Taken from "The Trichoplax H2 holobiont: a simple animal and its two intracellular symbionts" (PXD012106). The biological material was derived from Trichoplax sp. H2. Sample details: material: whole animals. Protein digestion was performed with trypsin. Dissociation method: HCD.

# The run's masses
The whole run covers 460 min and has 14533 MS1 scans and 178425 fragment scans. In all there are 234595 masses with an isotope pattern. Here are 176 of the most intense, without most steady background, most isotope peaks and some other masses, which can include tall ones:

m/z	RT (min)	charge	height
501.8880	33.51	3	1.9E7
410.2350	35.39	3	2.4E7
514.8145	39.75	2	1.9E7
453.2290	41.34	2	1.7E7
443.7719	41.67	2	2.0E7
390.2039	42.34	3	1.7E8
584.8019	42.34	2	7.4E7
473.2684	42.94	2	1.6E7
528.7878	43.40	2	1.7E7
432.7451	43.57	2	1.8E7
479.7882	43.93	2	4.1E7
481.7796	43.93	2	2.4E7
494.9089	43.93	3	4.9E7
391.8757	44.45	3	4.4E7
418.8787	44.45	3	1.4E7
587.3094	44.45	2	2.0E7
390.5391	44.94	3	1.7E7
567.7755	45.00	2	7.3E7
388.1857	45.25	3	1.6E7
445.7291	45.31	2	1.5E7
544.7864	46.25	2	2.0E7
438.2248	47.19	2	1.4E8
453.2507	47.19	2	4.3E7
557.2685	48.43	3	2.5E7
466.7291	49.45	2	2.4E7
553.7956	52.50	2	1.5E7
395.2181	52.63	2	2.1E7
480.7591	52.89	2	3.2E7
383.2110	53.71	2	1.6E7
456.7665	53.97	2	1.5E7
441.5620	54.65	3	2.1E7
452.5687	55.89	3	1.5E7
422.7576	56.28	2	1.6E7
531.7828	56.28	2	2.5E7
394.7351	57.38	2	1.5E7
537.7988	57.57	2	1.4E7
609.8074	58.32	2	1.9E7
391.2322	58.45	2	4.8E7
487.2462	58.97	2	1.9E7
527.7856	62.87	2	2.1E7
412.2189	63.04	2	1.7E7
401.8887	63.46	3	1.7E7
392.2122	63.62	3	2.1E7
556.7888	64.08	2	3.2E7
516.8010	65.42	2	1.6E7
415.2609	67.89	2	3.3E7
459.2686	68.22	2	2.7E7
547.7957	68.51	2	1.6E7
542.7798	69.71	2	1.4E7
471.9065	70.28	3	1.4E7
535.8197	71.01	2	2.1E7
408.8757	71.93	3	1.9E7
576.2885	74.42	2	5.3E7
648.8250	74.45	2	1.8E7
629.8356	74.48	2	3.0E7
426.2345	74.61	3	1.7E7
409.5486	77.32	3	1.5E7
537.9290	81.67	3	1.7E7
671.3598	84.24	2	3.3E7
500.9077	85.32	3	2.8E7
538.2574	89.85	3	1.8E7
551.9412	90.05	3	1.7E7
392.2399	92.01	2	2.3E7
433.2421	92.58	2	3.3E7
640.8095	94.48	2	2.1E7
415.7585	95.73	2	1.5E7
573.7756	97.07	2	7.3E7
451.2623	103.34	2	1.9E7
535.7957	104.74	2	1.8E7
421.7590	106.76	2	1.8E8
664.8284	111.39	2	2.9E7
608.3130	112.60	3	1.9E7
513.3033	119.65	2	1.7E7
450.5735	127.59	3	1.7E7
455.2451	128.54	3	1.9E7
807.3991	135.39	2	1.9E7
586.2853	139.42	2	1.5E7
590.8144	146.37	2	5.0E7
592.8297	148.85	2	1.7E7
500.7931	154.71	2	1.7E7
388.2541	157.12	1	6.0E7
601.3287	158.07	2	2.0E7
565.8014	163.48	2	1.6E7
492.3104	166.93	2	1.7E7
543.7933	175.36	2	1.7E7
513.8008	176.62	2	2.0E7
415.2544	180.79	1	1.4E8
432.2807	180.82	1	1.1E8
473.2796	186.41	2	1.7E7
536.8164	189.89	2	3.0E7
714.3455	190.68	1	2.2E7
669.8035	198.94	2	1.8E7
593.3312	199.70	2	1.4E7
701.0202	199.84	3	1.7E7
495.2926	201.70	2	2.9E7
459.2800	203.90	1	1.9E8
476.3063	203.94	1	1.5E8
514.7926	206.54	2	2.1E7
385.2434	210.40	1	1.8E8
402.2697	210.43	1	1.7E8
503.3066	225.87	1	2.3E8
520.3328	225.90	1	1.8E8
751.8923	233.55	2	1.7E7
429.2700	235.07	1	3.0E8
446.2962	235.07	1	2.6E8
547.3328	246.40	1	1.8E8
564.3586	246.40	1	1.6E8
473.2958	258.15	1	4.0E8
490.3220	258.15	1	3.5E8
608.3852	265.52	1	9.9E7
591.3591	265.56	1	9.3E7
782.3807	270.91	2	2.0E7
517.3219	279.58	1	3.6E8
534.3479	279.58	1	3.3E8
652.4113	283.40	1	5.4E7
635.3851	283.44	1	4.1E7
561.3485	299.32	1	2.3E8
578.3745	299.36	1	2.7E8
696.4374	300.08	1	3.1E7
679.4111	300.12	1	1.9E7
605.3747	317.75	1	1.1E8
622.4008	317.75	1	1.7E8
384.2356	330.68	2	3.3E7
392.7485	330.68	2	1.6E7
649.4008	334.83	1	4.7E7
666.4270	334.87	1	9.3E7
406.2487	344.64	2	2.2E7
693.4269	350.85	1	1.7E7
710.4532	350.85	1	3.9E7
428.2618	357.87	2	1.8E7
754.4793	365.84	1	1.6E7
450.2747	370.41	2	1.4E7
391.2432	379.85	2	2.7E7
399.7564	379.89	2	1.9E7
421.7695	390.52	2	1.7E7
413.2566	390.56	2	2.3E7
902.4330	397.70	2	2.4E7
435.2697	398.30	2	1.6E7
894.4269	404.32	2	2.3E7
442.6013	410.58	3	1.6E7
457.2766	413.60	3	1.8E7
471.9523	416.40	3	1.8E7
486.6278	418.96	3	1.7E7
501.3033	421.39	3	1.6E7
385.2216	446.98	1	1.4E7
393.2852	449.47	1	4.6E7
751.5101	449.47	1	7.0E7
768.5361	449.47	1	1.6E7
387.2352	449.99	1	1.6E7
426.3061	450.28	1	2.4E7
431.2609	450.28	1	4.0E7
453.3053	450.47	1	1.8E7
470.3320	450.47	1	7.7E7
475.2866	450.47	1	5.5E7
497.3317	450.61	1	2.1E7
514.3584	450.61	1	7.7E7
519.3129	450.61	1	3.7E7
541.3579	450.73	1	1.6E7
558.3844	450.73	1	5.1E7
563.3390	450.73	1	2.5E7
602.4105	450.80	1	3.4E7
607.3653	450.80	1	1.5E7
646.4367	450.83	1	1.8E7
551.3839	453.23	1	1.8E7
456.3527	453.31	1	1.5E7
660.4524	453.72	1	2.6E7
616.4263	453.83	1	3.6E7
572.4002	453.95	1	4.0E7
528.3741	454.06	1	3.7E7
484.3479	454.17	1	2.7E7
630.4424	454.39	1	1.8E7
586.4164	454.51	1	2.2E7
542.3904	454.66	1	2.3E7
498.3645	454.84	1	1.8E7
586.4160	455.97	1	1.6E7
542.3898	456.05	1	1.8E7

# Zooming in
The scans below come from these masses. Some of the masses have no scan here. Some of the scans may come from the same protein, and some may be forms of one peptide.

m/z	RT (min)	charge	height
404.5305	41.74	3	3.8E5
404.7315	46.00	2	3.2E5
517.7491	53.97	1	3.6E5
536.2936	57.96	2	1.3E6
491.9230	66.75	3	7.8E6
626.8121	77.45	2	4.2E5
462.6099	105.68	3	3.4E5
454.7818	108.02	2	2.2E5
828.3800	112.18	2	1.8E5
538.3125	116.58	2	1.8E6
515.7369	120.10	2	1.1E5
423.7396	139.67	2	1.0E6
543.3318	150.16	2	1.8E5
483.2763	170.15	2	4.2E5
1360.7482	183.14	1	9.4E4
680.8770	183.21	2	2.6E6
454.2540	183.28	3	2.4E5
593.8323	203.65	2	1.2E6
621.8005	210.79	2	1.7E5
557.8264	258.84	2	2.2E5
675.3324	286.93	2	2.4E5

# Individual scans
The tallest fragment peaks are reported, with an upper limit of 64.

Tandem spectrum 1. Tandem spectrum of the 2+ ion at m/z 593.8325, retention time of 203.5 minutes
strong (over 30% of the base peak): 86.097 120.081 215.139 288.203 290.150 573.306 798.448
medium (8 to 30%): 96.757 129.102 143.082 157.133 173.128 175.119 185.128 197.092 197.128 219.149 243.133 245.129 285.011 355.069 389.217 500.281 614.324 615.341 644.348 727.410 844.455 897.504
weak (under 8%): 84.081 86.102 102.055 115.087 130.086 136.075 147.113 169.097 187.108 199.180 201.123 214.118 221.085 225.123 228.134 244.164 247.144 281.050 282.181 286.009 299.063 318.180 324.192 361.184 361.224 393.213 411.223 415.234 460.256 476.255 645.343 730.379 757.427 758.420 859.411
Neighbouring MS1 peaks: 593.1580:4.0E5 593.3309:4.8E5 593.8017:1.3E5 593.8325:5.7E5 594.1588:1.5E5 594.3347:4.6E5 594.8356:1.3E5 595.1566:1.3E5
Top candidate: AAFVAINPDLR
Estimated probability: 0.99
Also possible: none found
Protein: thiopurine S-methyltransferase (TRIADDRAFT_58746, B3S3J5, Trichoplax adhaerens)
Labelled peaks: 120.081 imm F, 86.097 imm L/I, 798.448 y7, 288.203 y2, 290.150 b3, 727.410 y6, 219.149 internal FV-CO, 614.324 y5, 175.119 y1, 389.217 b4, 157.133 internal AI-CO, 500.281 y4, 185.128 internal AI, 143.082 b2, 247.144 internal FV, 361.224 a4, 318.180 internal AFV, 115.087 a2, 460.256 b5, 228.134 internal IN
Probable co-eluting peptide: EIVSLAPPTMK, charge 2, m/z 593.33; its peaks: 147.113 y1, 243.133 b2, 476.255 y4, 573.306 y5, 757.427 y7, 844.455 y8

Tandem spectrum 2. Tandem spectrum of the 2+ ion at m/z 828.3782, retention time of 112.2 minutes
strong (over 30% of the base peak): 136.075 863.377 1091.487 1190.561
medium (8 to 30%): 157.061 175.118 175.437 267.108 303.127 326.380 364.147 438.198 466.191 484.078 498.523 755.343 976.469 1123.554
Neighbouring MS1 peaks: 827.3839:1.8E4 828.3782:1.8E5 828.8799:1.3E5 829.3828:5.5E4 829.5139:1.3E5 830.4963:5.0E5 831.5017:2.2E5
Top candidate: SSAGYVDIENTQSER
Estimated probability: 0.90
Also possible: none found
Protein: Peripheral subunit-binding (PSBD) domain-containing protein (TRIADDRAFT_61347, B3SAR0, Trichoplax adhaerens)
Labelled peaks: 1091.487 y9, 1190.561 y10, 863.377 y7, 136.075 imm Y, 438.198 a5, 303.127 b4, 976.469 y8, 157.061 b2-H2O, 466.191 b5, 175.118 y1

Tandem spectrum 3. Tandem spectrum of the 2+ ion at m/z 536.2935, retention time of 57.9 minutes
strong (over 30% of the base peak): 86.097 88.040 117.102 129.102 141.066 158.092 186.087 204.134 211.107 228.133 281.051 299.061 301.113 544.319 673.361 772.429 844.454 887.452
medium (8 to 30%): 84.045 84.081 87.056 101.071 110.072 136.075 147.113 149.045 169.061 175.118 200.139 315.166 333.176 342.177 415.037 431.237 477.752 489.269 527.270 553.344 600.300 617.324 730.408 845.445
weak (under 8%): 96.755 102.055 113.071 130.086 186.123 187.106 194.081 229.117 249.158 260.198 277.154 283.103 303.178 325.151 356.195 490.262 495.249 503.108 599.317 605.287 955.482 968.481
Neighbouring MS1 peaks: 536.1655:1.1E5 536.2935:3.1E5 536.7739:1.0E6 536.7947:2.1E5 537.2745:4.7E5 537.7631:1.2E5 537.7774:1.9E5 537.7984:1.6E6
Top candidate: VQNLQGVEGK
Estimated probability: 0.99
Also possible: none found
Protein: thiopurine S-methyltransferase (TRIADDRAFT_58746, B3S3J5, Trichoplax adhaerens)
Labelled peaks: 228.133 b2, 86.097 imm L/I, 844.454 y8, 129.102 y1-H2O, 211.107 b2-NH3, 204.134 y2, 489.269 y5, 147.113 y1, 84.081 imm K-NH3, 333.176 y3, 87.056 imm N, 315.166 y3-H2O, 600.300 y6-NH3, 342.177 b3, 101.071 imm Q, 477.752 y9-H2O^2, 617.324 y6, 84.045 imm E-H2O, 730.408 y7, 200.139 a2, 187.106 y2-NH3, 955.482 y9-NH3, 130.086 y1-NH3, 186.123 y2-H2O, 356.195 internal QNL, 599.317 y6-H2O, 325.151 b3-NH3, 102.055 imm E
Probable co-eluting peptide: NADVELQQR, charge 2, m/z 536.77; its peaks: 175.118 y1, 186.087 b2, 301.113 b3, 303.178 y2, 431.237 y3, 544.319 y4, 673.361 y5, 772.429 y6, 887.452 y7

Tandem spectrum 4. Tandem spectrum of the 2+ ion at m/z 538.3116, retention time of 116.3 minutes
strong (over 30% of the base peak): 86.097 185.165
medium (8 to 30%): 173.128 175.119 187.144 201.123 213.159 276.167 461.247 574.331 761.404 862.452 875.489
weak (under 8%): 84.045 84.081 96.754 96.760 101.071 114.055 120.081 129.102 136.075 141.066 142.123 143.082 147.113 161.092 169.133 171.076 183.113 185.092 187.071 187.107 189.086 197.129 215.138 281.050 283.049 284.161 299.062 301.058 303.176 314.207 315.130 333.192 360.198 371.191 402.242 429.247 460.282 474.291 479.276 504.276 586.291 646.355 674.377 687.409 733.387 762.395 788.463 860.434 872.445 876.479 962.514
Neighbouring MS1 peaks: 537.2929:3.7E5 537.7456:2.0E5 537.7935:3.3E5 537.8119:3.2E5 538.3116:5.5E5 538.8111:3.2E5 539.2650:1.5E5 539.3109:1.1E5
Top candidate: LSSTLLTGQR
Estimated probability: 0.99
Also possible: none found
Protein: thiopurine S-methyltransferase (TRIADDRAFT_58746, B3S3J5, Trichoplax adhaerens)
Labelled peaks: 86.097 imm L/I, 173.128 a2, 574.331 y5, 461.247 y4, 201.123 b2, 175.119 y1, 187.144 internal TL-CO, 875.489 y8, 101.071 imm Q, 687.409 y6, 360.198 y3, 215.138 internal TL, 197.129 internal TL-H2O, 371.191 b4-H2O, 84.045 imm Q-NH3, 788.463 y7, 171.076 internal ST-H2O, 183.113 b2-H2O, 303.176 y2, 161.092 internal ST-CO, 189.086 internal ST, 962.514 y9, 429.247 y8-H2O^2

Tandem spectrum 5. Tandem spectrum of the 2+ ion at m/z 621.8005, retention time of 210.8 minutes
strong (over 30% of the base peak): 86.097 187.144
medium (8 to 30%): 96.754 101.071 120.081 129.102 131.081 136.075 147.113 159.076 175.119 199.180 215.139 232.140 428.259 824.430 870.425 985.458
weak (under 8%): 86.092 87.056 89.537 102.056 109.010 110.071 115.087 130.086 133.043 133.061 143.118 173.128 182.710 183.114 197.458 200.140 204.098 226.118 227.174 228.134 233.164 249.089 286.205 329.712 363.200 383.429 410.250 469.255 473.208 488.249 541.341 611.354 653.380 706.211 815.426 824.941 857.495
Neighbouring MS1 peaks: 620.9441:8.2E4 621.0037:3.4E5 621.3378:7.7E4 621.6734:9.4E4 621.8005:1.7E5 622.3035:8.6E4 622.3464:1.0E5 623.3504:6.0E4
Top candidate: SAVDGC(+57.02)AIFFR
Estimated probability: 0.99
Also possible: none found
Protein: poly(A)-specific ribonuclease (TRIADDRAFT_30062, B3S637, Trichoplax adhaerens)
Labelled peaks: 86.097 imm L/I, 120.081 imm F, 159.076 b2, 985.458 y8, 175.119 y1, 131.081 a2, 870.425 y7, 469.255 y3, 653.380 y5, 133.043 imm C(cam)

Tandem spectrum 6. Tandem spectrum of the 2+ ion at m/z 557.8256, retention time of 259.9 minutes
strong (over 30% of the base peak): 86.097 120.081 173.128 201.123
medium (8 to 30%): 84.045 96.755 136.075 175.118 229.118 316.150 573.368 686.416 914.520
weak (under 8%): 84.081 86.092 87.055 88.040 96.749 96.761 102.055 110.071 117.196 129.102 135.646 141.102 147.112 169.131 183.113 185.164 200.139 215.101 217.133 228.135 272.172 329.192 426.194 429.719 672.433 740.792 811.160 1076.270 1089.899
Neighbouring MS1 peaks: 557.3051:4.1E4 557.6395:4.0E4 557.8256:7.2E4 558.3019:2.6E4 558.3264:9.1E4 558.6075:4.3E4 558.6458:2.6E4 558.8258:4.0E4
Top candidate: SLDLSLLTPR
Estimated probability: 0.95
Also possible: none found
Protein: Dynamin N-terminal domain-containing protein (TRIADDRAFT_18756, B3RJK8, Trichoplax adhaerens)
Labelled peaks: 86.097 imm L/I, 173.128 a2, 201.123 b2, 316.150 b3, 686.416 y6, 175.118 y1, 229.118 internal LD, 914.520 y8, 272.172 y2, 88.040 imm D, 183.113 b2-H2O

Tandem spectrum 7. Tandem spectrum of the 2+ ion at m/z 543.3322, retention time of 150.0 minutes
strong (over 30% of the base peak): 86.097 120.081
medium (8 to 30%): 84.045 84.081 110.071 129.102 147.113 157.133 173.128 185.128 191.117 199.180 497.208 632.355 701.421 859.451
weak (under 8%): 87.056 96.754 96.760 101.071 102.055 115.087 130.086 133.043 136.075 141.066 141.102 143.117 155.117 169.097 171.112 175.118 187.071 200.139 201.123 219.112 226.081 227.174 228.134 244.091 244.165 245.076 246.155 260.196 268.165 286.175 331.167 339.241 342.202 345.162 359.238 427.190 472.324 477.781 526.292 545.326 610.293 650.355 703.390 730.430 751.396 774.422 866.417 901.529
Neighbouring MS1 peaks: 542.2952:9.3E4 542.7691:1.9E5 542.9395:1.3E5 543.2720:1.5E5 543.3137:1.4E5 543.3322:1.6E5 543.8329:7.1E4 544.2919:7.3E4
Top candidate: LATVGVLTSPK
Estimated probability: 0.99
Also possible: none found
Protein: ApaG domain-containing protein (TRIADDRAFT_58326, B3S1K9, Trichoplax adhaerens)
Labelled peaks: 86.097 imm L/I, 701.421 y7, 185.128 b2, 157.133 a2, 129.102 y1-H2O, 147.113 y1, 84.081 imm K-NH3, 244.165 y2, 901.529 y9, 268.165 b3-H2O, 286.175 b3, 130.086 y1-NH3, 477.781 y10-H2O^2, 545.326 y5, 342.202 y7-H2O^2

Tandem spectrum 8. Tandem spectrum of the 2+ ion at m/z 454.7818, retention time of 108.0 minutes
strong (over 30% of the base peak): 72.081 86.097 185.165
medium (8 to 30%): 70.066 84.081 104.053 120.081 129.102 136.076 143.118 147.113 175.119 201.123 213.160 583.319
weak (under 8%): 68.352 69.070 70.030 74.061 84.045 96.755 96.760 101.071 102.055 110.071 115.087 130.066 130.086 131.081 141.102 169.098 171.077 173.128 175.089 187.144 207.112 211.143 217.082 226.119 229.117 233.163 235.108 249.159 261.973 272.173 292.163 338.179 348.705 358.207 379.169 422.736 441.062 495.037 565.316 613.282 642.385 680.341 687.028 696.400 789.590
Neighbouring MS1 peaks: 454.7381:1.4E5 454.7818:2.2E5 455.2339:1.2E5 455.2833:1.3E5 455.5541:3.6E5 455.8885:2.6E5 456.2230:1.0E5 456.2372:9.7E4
Top candidate: LVLPQGGPK
Estimated probability: 0.95
Also possible: none found
Protein: Sterol carrier protein 2 (TRIADDRAFT_59384, B3S4X7, Trichoplax adhaerens)
Labelled peaks: 86.097 imm L/I, 72.081 imm V, 185.165 a2, 213.160 b2, 583.319 y6, 84.081 imm K-NH3, 129.102 y1-H2O, 70.066 imm P, 147.113 y1, 696.400 y7, 84.045 imm Q-NH3, 130.086 y1-NH3, 292.163 y6^2, 358.207 y4, 348.705 y7^2, 101.071 imm Q, 226.119 internal PQ, 211.143 internal LP

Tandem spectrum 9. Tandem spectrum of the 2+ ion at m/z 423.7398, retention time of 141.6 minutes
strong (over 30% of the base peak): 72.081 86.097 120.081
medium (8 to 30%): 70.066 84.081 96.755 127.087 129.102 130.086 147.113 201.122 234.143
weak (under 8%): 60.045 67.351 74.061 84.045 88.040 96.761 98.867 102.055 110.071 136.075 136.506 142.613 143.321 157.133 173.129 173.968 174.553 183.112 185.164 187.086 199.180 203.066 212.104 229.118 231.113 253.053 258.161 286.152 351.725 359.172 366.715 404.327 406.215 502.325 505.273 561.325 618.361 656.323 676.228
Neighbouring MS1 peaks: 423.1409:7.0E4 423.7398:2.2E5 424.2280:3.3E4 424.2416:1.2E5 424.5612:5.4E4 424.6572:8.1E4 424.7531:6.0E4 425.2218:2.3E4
Top candidate: not identified

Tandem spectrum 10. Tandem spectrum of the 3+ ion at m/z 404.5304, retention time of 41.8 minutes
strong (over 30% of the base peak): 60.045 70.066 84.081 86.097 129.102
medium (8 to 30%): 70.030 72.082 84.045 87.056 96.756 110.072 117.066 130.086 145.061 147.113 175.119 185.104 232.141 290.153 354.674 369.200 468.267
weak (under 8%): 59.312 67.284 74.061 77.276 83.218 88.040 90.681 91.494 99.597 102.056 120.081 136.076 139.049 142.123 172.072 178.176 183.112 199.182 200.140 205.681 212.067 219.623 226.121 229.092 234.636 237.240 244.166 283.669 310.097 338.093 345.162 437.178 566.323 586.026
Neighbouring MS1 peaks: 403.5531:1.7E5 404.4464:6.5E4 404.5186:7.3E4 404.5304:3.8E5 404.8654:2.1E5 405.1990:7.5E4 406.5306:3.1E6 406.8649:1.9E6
Top candidate: SGNNLEEVHGR
Estimated probability: 0.98
Also possible: none found
Protein: ApaG domain-containing protein (TRIADDRAFT_58326, B3S1K9, Trichoplax adhaerens)
Labelled peaks: 86.097 imm L/I, 60.045 a1, 110.072 imm H, 87.056 imm N, 72.082 imm V, 354.674 y6-H2O^2, 117.066 a2, 369.200 y3, 145.061 b2, 175.119 y1, 232.141 y2, 185.104 y3^2, 468.267 y4, 84.045 imm E-H2O, 290.153 y5-H2O^2, 102.056 imm E, 234.636 y4^2, 172.072 internal GN, 229.092 internal NN

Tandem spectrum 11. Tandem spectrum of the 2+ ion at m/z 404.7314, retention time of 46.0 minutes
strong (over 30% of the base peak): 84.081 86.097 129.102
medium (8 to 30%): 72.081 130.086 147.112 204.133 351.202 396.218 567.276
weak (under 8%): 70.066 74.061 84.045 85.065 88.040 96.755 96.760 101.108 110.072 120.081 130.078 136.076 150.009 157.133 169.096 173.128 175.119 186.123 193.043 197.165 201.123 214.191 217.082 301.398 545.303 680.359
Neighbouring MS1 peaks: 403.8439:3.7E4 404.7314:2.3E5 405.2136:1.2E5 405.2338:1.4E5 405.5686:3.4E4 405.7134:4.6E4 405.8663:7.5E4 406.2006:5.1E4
Top candidate: KLSEFGK
Estimated probability: 0.99
Also possible: none found
Protein: MARVEL domain-containing protein (TRIADDRAFT_52445, B3RIL2, Trichoplax adhaerens)
Labelled peaks: 84.081 imm K-NH3, 129.102 y1-H2O, 86.097 imm L/I, 147.112 y1, 130.086 y1-NH3, 396.218 prec-NH3^2, 351.202 y3, 567.276 y5, 204.133 y2, 120.081 imm F, 680.359 y6, 84.045 imm E-H2O, 186.123 y2-H2O, 101.108 a1, 214.191 a2

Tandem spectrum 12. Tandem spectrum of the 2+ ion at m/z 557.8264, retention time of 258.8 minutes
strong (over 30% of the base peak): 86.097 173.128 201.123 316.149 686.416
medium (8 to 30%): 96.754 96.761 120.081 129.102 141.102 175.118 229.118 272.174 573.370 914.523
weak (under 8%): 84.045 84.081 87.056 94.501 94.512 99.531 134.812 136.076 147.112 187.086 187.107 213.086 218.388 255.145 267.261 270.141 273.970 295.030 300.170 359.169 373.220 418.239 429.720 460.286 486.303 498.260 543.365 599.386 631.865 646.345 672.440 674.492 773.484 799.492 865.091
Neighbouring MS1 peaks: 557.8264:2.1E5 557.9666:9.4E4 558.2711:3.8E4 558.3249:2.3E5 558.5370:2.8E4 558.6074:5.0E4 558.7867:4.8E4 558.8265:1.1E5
The same precursor as scan 6. Recurring here: scan 6's b2, b3, y1, y2, y6 and y8.
Top candidate: SLDLSLLTPR
Estimated probability: 0.99
Also possible: none found
Protein: Dynamin N-terminal domain-containing protein (TRIADDRAFT_18756, B3RJK8, Trichoplax adhaerens)
Labelled peaks: 86.097 imm L/I, 173.128 a2, 201.123 b2, 316.149 b3, 686.416 y6, 272.174 y2, 175.118 y1, 914.523 y8, 599.386 y5, 373.220 y3, 799.492 y7, 255.145 y2-NH3, 498.260 b5-H2O, 486.303 y4
Probable co-eluting peptide: DLNTVLTAIR, charge 2, m/z 558.32; its peaks: 229.118 b2, 460.286 y4, 573.370 y5, 672.440 y6, 773.484 y7

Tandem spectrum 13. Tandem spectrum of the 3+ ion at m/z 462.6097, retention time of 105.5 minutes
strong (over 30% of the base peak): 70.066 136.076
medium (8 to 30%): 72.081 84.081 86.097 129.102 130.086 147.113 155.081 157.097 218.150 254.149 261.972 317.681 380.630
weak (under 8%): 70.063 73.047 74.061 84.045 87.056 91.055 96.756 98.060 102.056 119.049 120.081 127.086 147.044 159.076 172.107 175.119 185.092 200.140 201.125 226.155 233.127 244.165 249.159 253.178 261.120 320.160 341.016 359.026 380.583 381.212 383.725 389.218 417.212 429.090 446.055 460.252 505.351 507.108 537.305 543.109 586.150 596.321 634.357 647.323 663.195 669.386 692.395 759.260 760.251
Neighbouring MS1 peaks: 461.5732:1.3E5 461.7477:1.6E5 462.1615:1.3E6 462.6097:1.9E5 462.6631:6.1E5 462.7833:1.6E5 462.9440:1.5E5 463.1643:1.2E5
Top candidate: SPPKPLPPIQSPK
Estimated probability: 0.90
Also possible: none found
Protein: Peripheral subunit-binding (PSBD) domain-containing protein (TRIADDRAFT_61347, B3SAR0, Trichoplax adhaerens)
Labelled peaks: 70.066 imm P, 86.097 imm L/I, 129.102 y1-H2O, 84.081 imm K-NH3, 147.113 y1, 130.086 y1-NH3, 157.097 a2, 254.149 b5^2, 185.092 b2, 226.155 y2-H2O, 383.725 y7^2, 669.386 y6, 84.045 imm Q-NH3, 74.061 y1^2, 244.165 y2

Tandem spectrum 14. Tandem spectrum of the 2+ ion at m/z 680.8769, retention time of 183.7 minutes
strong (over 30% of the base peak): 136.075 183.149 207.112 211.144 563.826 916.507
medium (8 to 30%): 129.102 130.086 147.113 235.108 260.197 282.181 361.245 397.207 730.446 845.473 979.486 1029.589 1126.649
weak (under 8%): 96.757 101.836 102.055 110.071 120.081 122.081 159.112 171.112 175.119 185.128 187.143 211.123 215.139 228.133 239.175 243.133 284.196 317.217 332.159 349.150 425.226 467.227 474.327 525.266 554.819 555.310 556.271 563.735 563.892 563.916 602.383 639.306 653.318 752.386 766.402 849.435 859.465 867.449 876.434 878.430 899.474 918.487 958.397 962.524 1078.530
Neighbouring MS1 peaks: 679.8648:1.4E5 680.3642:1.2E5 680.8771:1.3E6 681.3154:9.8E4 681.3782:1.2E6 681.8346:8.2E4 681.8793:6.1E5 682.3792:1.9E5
Top candidate: AYPLADQQLTIK
Estimated probability: 0.99
Also possible: none found
Protein: Hoip-prov protein (TRIADDRAFT_51156, B3SCL5, Trichoplax adhaerens)
Labelled peaks: 563.826 y10^2, 183.149 internal PL-CO, 916.507 y8, 207.112 a2, 211.144 internal PL, 136.075 imm Y, 1029.589 y9, 1126.649 y10, 147.113 y1, 845.473 y7, 397.207 internal PLAD, 235.108 b2, 282.181 internal PLA, 361.245 y3, 730.446 y6, 129.102 y1-H2O, 260.197 y2, 130.086 y1-NH3, 332.159 b3, 215.139 internal LT, 474.327 y4, 554.819 y10-H2O^2, 525.266 internal PLADQ, 602.383 y5, 555.310 y10-NH3^2, 899.474 y8-NH3, 185.128 internal LA, 187.143 internal LT-CO

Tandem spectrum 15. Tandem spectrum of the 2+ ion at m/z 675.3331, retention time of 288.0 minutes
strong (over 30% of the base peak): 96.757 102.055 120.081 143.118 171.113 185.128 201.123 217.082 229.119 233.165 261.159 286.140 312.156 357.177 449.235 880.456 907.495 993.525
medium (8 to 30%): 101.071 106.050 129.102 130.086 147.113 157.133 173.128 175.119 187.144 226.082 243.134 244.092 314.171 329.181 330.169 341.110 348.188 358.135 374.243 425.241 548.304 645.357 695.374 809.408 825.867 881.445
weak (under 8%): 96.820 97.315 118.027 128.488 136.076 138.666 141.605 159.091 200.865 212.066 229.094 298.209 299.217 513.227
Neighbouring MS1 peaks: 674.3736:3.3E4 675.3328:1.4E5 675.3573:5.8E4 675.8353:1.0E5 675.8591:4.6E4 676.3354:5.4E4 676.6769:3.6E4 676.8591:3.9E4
Top candidate: unidentified
A peptide near this m/z would explain some peaks: GLDALANFVTSGGK, charge 2, m/z 675.36; its peaks: 147.113 y1, 171.113 b2, 286.140 b3, 348.188 y4, 357.177 b4, 449.235 y5, 548.304 y6, 695.374 y7, 880.456 y9

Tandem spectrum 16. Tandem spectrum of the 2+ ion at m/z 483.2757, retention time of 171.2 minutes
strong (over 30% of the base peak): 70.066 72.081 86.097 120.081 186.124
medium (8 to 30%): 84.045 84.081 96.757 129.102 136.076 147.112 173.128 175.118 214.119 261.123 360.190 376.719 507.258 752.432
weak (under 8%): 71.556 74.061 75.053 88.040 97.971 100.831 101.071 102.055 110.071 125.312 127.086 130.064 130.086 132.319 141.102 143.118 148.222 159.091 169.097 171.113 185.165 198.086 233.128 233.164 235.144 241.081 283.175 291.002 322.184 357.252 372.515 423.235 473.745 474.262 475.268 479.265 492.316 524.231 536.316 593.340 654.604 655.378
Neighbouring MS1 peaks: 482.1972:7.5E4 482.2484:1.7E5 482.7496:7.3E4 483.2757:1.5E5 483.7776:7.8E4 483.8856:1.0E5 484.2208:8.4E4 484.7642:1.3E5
Top candidate: NVPYVFVK
Estimated probability: 0.90
Also possible: none found
Protein: Hoip-prov protein (TRIADDRAFT_51156, B3SCL5, Trichoplax adhaerens)
Labelled peaks: 186.124 a2, 72.081 imm V, 120.081 imm F, 70.066 imm P, 129.102 y1-H2O, 136.076 imm Y, 752.432 y6, 360.190 internal VPY, 214.119 b2, 147.112 y1, 261.123 internal PY, 507.258 internal PYVF, 376.719 y6^2, 84.081 imm K-NH3, 492.316 y4, 233.128 internal PY-CO, 655.378 y5, 283.175 a3, 130.086 y1-NH3

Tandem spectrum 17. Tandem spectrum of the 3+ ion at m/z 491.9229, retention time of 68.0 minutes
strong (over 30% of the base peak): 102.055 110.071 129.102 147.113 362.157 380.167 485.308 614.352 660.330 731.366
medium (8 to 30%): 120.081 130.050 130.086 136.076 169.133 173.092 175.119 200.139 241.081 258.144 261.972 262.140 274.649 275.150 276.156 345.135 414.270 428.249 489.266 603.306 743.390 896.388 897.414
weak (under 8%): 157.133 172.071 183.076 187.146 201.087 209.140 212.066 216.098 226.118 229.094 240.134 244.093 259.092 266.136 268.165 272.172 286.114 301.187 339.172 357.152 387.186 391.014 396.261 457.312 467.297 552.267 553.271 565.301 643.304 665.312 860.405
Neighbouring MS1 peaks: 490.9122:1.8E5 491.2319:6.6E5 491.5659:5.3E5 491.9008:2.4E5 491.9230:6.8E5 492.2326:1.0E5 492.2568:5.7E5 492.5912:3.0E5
Top candidate: KATLAEEAGNNLDK
Estimated probability: 0.75
Also possible: none found
Labelled peaks: 129.102 y1-H2O, 102.055 imm E, 660.330 y6, 147.113 y1, 485.308 b5, 731.366 y7, 614.352 b6, 130.086 y1-NH3, 262.140 y2, 414.270 b4, 743.390 b7, 603.306 y5, 200.139 b2, 489.266 y4, 467.297 b5-H2O, 301.187 b3, 860.405 y8, 643.304 y6-NH3, 457.312 a5, 286.114 internal GNN, 396.261 b4-H2O, 357.152 internal AGNN

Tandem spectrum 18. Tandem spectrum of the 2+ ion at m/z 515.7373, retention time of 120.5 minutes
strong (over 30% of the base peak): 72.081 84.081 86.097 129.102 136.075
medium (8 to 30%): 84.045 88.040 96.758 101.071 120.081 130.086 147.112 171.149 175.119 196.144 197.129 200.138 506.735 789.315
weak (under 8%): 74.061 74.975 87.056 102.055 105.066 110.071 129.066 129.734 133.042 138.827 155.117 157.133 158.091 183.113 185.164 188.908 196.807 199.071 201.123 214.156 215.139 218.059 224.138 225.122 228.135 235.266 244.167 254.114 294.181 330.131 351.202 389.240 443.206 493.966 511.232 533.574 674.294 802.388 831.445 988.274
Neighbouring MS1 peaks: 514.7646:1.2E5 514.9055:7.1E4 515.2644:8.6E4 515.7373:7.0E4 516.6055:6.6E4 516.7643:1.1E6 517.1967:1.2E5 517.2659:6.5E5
Top candidate: QLDYC(+57.02)GFK
Estimated probability: 0.99
Also possible: none found
Protein: Uncharacterized protein (TRIADDRAFT_62300, B3SDE4, Trichoplax adhaerens)
Labelled peaks: 86.097 imm L/I, 129.102 y1-H2O, 136.075 imm Y, 84.081 imm K-NH3, 147.112 y1, 120.081 imm F, 130.086 y1-NH3, 506.735 prec-H2O^2, 84.045 imm Q-NH3, 101.071 a1, 789.315 y6, 88.040 imm D, 511.232 y4, 214.156 a2, 225.122 b2-NH3, 674.294 y5, 294.181 y2, 224.138 b2-H2O, 133.042 imm C(cam), 218.059 internal C(+57.02)G, 351.202 y3

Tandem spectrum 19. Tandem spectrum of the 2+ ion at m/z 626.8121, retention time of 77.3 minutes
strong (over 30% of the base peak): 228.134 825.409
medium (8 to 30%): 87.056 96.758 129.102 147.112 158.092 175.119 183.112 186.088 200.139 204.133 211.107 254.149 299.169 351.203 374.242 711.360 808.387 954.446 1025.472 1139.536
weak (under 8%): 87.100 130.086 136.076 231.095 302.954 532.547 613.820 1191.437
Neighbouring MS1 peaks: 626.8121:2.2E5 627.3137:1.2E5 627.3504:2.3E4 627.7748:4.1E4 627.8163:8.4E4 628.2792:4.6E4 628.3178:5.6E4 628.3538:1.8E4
Top candidate: INAENSSYNLK
Estimated probability: 0.99
Also possible: none found
Protein: Dynamin N-terminal domain-containing protein (TRIADDRAFT_18756, B3RJK8, Trichoplax adhaerens)
Labelled peaks: 228.134 b2, 825.409 y7, 129.102 y1-H2O, 299.169 b3, 1025.472 y9, 211.107 b2-NH3, 954.446 y8, 186.088 internal NA, 147.112 y1, 158.092 internal NA-CO, 711.360 y6, 87.056 imm N, 1139.536 y10, 374.242 y3, 200.139 a2, 808.387 y7-NH3, 130.086 y1-NH3, 136.076 imm Y

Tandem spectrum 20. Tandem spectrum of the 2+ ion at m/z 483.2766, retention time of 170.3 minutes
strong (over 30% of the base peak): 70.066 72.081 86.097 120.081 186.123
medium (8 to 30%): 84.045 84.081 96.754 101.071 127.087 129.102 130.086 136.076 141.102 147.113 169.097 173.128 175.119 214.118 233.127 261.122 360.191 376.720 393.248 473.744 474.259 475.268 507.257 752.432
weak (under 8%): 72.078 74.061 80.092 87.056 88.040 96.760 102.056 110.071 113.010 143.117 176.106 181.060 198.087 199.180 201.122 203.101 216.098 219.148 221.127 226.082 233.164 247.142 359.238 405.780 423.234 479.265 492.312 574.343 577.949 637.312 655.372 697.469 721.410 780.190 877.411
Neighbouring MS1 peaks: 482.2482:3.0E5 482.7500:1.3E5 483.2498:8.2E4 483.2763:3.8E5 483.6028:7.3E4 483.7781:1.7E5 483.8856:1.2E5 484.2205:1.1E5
The same precursor as scan 16. Shared peaks include scan 16's b2, y1, y4, y5, y6 and y6^2.
Top candidate: NVPYVFVK
Estimated probability: 0.98
Also possible: none found
Protein: Hoip-prov protein (TRIADDRAFT_51156, B3SCL5, Trichoplax adhaerens)
Labelled peaks: 186.123 a2, 72.081 imm V, 120.081 imm F, 70.066 imm P, 129.102 y1-H2O, 136.076 imm Y, 147.113 y1, 752.432 y6, 261.122 internal PY, 376.720 y6^2, 84.081 imm K-NH3, 507.257 internal PYVF, 214.118 b2, 393.248 y3, 130.086 y1-NH3, 233.127 internal PY-CO, 360.191 internal VPY, 247.142 internal VF, 492.312 y4, 655.372 y5, 87.056 a1, 219.148 internal VF-CO

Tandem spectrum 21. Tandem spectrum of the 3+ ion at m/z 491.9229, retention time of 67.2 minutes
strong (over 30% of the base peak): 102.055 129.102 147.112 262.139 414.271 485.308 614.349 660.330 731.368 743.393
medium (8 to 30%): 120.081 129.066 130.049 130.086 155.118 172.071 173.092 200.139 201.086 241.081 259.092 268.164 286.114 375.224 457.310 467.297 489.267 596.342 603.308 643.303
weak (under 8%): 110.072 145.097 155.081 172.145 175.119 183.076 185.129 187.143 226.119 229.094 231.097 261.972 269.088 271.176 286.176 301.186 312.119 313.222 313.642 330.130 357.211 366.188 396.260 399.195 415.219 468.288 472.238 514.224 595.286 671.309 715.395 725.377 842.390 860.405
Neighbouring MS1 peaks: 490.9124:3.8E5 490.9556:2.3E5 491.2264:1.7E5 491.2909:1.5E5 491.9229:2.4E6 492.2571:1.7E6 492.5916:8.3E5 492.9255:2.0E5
Top candidate: KATLAEEAGNNLDK
Estimated probability: 0.75
Also possible: none found
Labelled peaks: 102.055 imm E, 660.330 y6, 129.102 y1-H2O, 731.368 y7, 485.308 b5, 614.349 b6, 262.139 y2, 414.271 b4, 147.112 y1, 743.393 b7, 603.308 y5, 241.081 internal EE-H2O, 130.086 y1-NH3, 489.267 y4, 201.086 internal AE, 375.224 y3, 467.297 b5-H2O, 173.092 internal AT, 259.092 internal EE, 200.139 b2, 457.310 a5, 286.114 internal GNN, 596.342 b6-H2O, 172.071 internal GN, 268.164 internal ATL-H2O, 129.066 internal AG, 643.303 y6-NH3, 155.081 internal AT-H2O, 185.129 internal LA, 183.076 internal AE-H2O, 399.195 internal GNNL, 860.405 y8, 725.377 b7-H2O, 366.188 y7^2, 357.211 y3-H2O, 301.186 b3, 286.176 internal ATL, 472.238 y4-NH3, 415.219 internal TLAE, 330.130 internal AEE, 229.094 internal NN, 312.119 internal AEE-H2O, 172.145 a2, 231.097 internal EE-CO, 145.097 internal AT-CO, 715.395 a7, 396.260 b4-H2O

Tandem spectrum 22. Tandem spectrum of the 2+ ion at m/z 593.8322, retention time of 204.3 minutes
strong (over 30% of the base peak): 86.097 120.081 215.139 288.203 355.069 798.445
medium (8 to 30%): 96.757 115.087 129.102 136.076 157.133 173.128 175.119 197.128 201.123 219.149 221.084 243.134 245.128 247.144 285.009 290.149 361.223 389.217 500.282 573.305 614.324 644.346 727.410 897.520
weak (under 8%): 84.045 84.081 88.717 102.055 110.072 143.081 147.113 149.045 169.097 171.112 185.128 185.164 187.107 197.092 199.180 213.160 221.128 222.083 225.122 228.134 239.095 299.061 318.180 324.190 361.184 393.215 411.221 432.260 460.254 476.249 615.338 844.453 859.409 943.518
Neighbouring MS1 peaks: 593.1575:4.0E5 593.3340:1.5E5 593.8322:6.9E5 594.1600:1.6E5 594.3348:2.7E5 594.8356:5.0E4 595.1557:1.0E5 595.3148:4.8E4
Same precursor as scan 1. Shared peaks include scan 1's b4, b5, y1, y2, y4, y5, y6 and y7.
Top candidate: AAFVAINPDLR
Estimated probability: 0.99
Also possible: none found
Protein: thiopurine S-methyltransferase (TRIADDRAFT_58746, B3S3J5, Trichoplax adhaerens)
Labelled peaks: 120.081 imm F, 86.097 imm L/I, 798.445 y7, 288.203 y2, 219.149 internal FV-CO, 290.149 b3, 727.410 y6, 897.520 y8, 500.282 y4, 247.144 internal FV, 175.119 y1, 614.324 y5, 389.217 b4, 115.087 a2, 361.223 a4, 157.133 internal AI-CO, 318.180 internal AFV, 143.081 b2, 185.128 internal AI, 171.112 internal VA, 228.134 internal IN, 432.260 a5, 460.254 b5

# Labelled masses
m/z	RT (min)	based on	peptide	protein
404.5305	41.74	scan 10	SGNNLEEVHGR	ApaG domain-containing protein (B3S1K9)
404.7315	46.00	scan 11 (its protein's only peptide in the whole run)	KLSEFGK	MARVEL domain-containing protein (B3RIL2) (rests on one peptide)
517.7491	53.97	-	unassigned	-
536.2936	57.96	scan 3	VQNLQGVEGK	thiopurine S-methyltransferase (B3S3J5)
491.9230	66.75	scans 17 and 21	KATLAEEAGNNLDK (uncertain)	-
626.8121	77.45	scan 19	INAENSSYNLK	Dynamin N-terminal domain-containing protein (B3RJK8)
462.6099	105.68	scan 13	SPPKPLPPIQSPK	Peripheral subunit-binding (PSBD) domain-containing protein (B3SAR0)
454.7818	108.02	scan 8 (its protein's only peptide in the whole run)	LVLPQGGPK	Sterol carrier protein 2 (B3S4X7) (rests on one peptide)
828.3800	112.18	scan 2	SSAGYVDIENTQSER	Peripheral subunit-binding (PSBD) domain-containing protein (B3SAR0)
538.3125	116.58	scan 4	LSSTLLTGQR	thiopurine S-methyltransferase (B3S3J5)
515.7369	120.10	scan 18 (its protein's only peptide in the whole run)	QLDYC(+57.02)GFK	Uncharacterized protein (B3SDE4) (rests on one peptide)
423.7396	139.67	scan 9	unassigned	-
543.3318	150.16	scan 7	LATVGVLTSPK	ApaG domain-containing protein (B3S1K9)
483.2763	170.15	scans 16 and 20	NVPYVFVK	Hoip-prov protein (B3SCL5)
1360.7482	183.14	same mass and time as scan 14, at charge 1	AYPLADQQLTIK	Hoip-prov protein (B3SCL5)
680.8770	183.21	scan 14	AYPLADQQLTIK	Hoip-prov protein (B3SCL5)
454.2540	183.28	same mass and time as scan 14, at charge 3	AYPLADQQLTIK	Hoip-prov protein (B3SCL5)
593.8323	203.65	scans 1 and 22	AAFVAINPDLR	thiopurine S-methyltransferase (B3S3J5)
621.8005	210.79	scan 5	SAVDGC(+57.02)AIFFR	poly(A)-specific ribonuclease (B3S637)
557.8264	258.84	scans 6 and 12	SLDLSLLTPR	Dynamin N-terminal domain-containing protein (B3RJK8)
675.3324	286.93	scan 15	unassigned	-

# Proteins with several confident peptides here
- Scans 1, 3, 4 and 22: 3 peptides of thiopurine S-methyltransferase (TRIADDRAFT_58746, B3S3J5, Trichoplax adhaerens). These scans cover residues 142-151, 188-198 and 254-263 of its 284 residues.
- Scans 2 and 13: 2 peptides of Peripheral subunit-binding (PSBD) domain-containing protein (TRIADDRAFT_61347, B3SAR0, Trichoplax adhaerens). These scans cover residues 101-113 and 128-142 of its 348 residues.
- Scans 6, 12 and 19: 2 peptides of Dynamin N-terminal domain-containing protein (TRIADDRAFT_18756, B3RJK8, Trichoplax adhaerens). These scans cover residues 44-53 and 310-320 of its 450 residues.
- Scans 7 and 10: 2 peptides of ApaG domain-containing protein (TRIADDRAFT_58326, B3S1K9, Trichoplax adhaerens). These scans cover residues 34-44 and 265-275 of its 299 residues.
- Scans 14, 16 and 20: 2 peptides of Hoip-prov protein (TRIADDRAFT_51156, B3SCL5, Trichoplax adhaerens). These scans cover residues 15-26 and 82-89 of its 133 residues.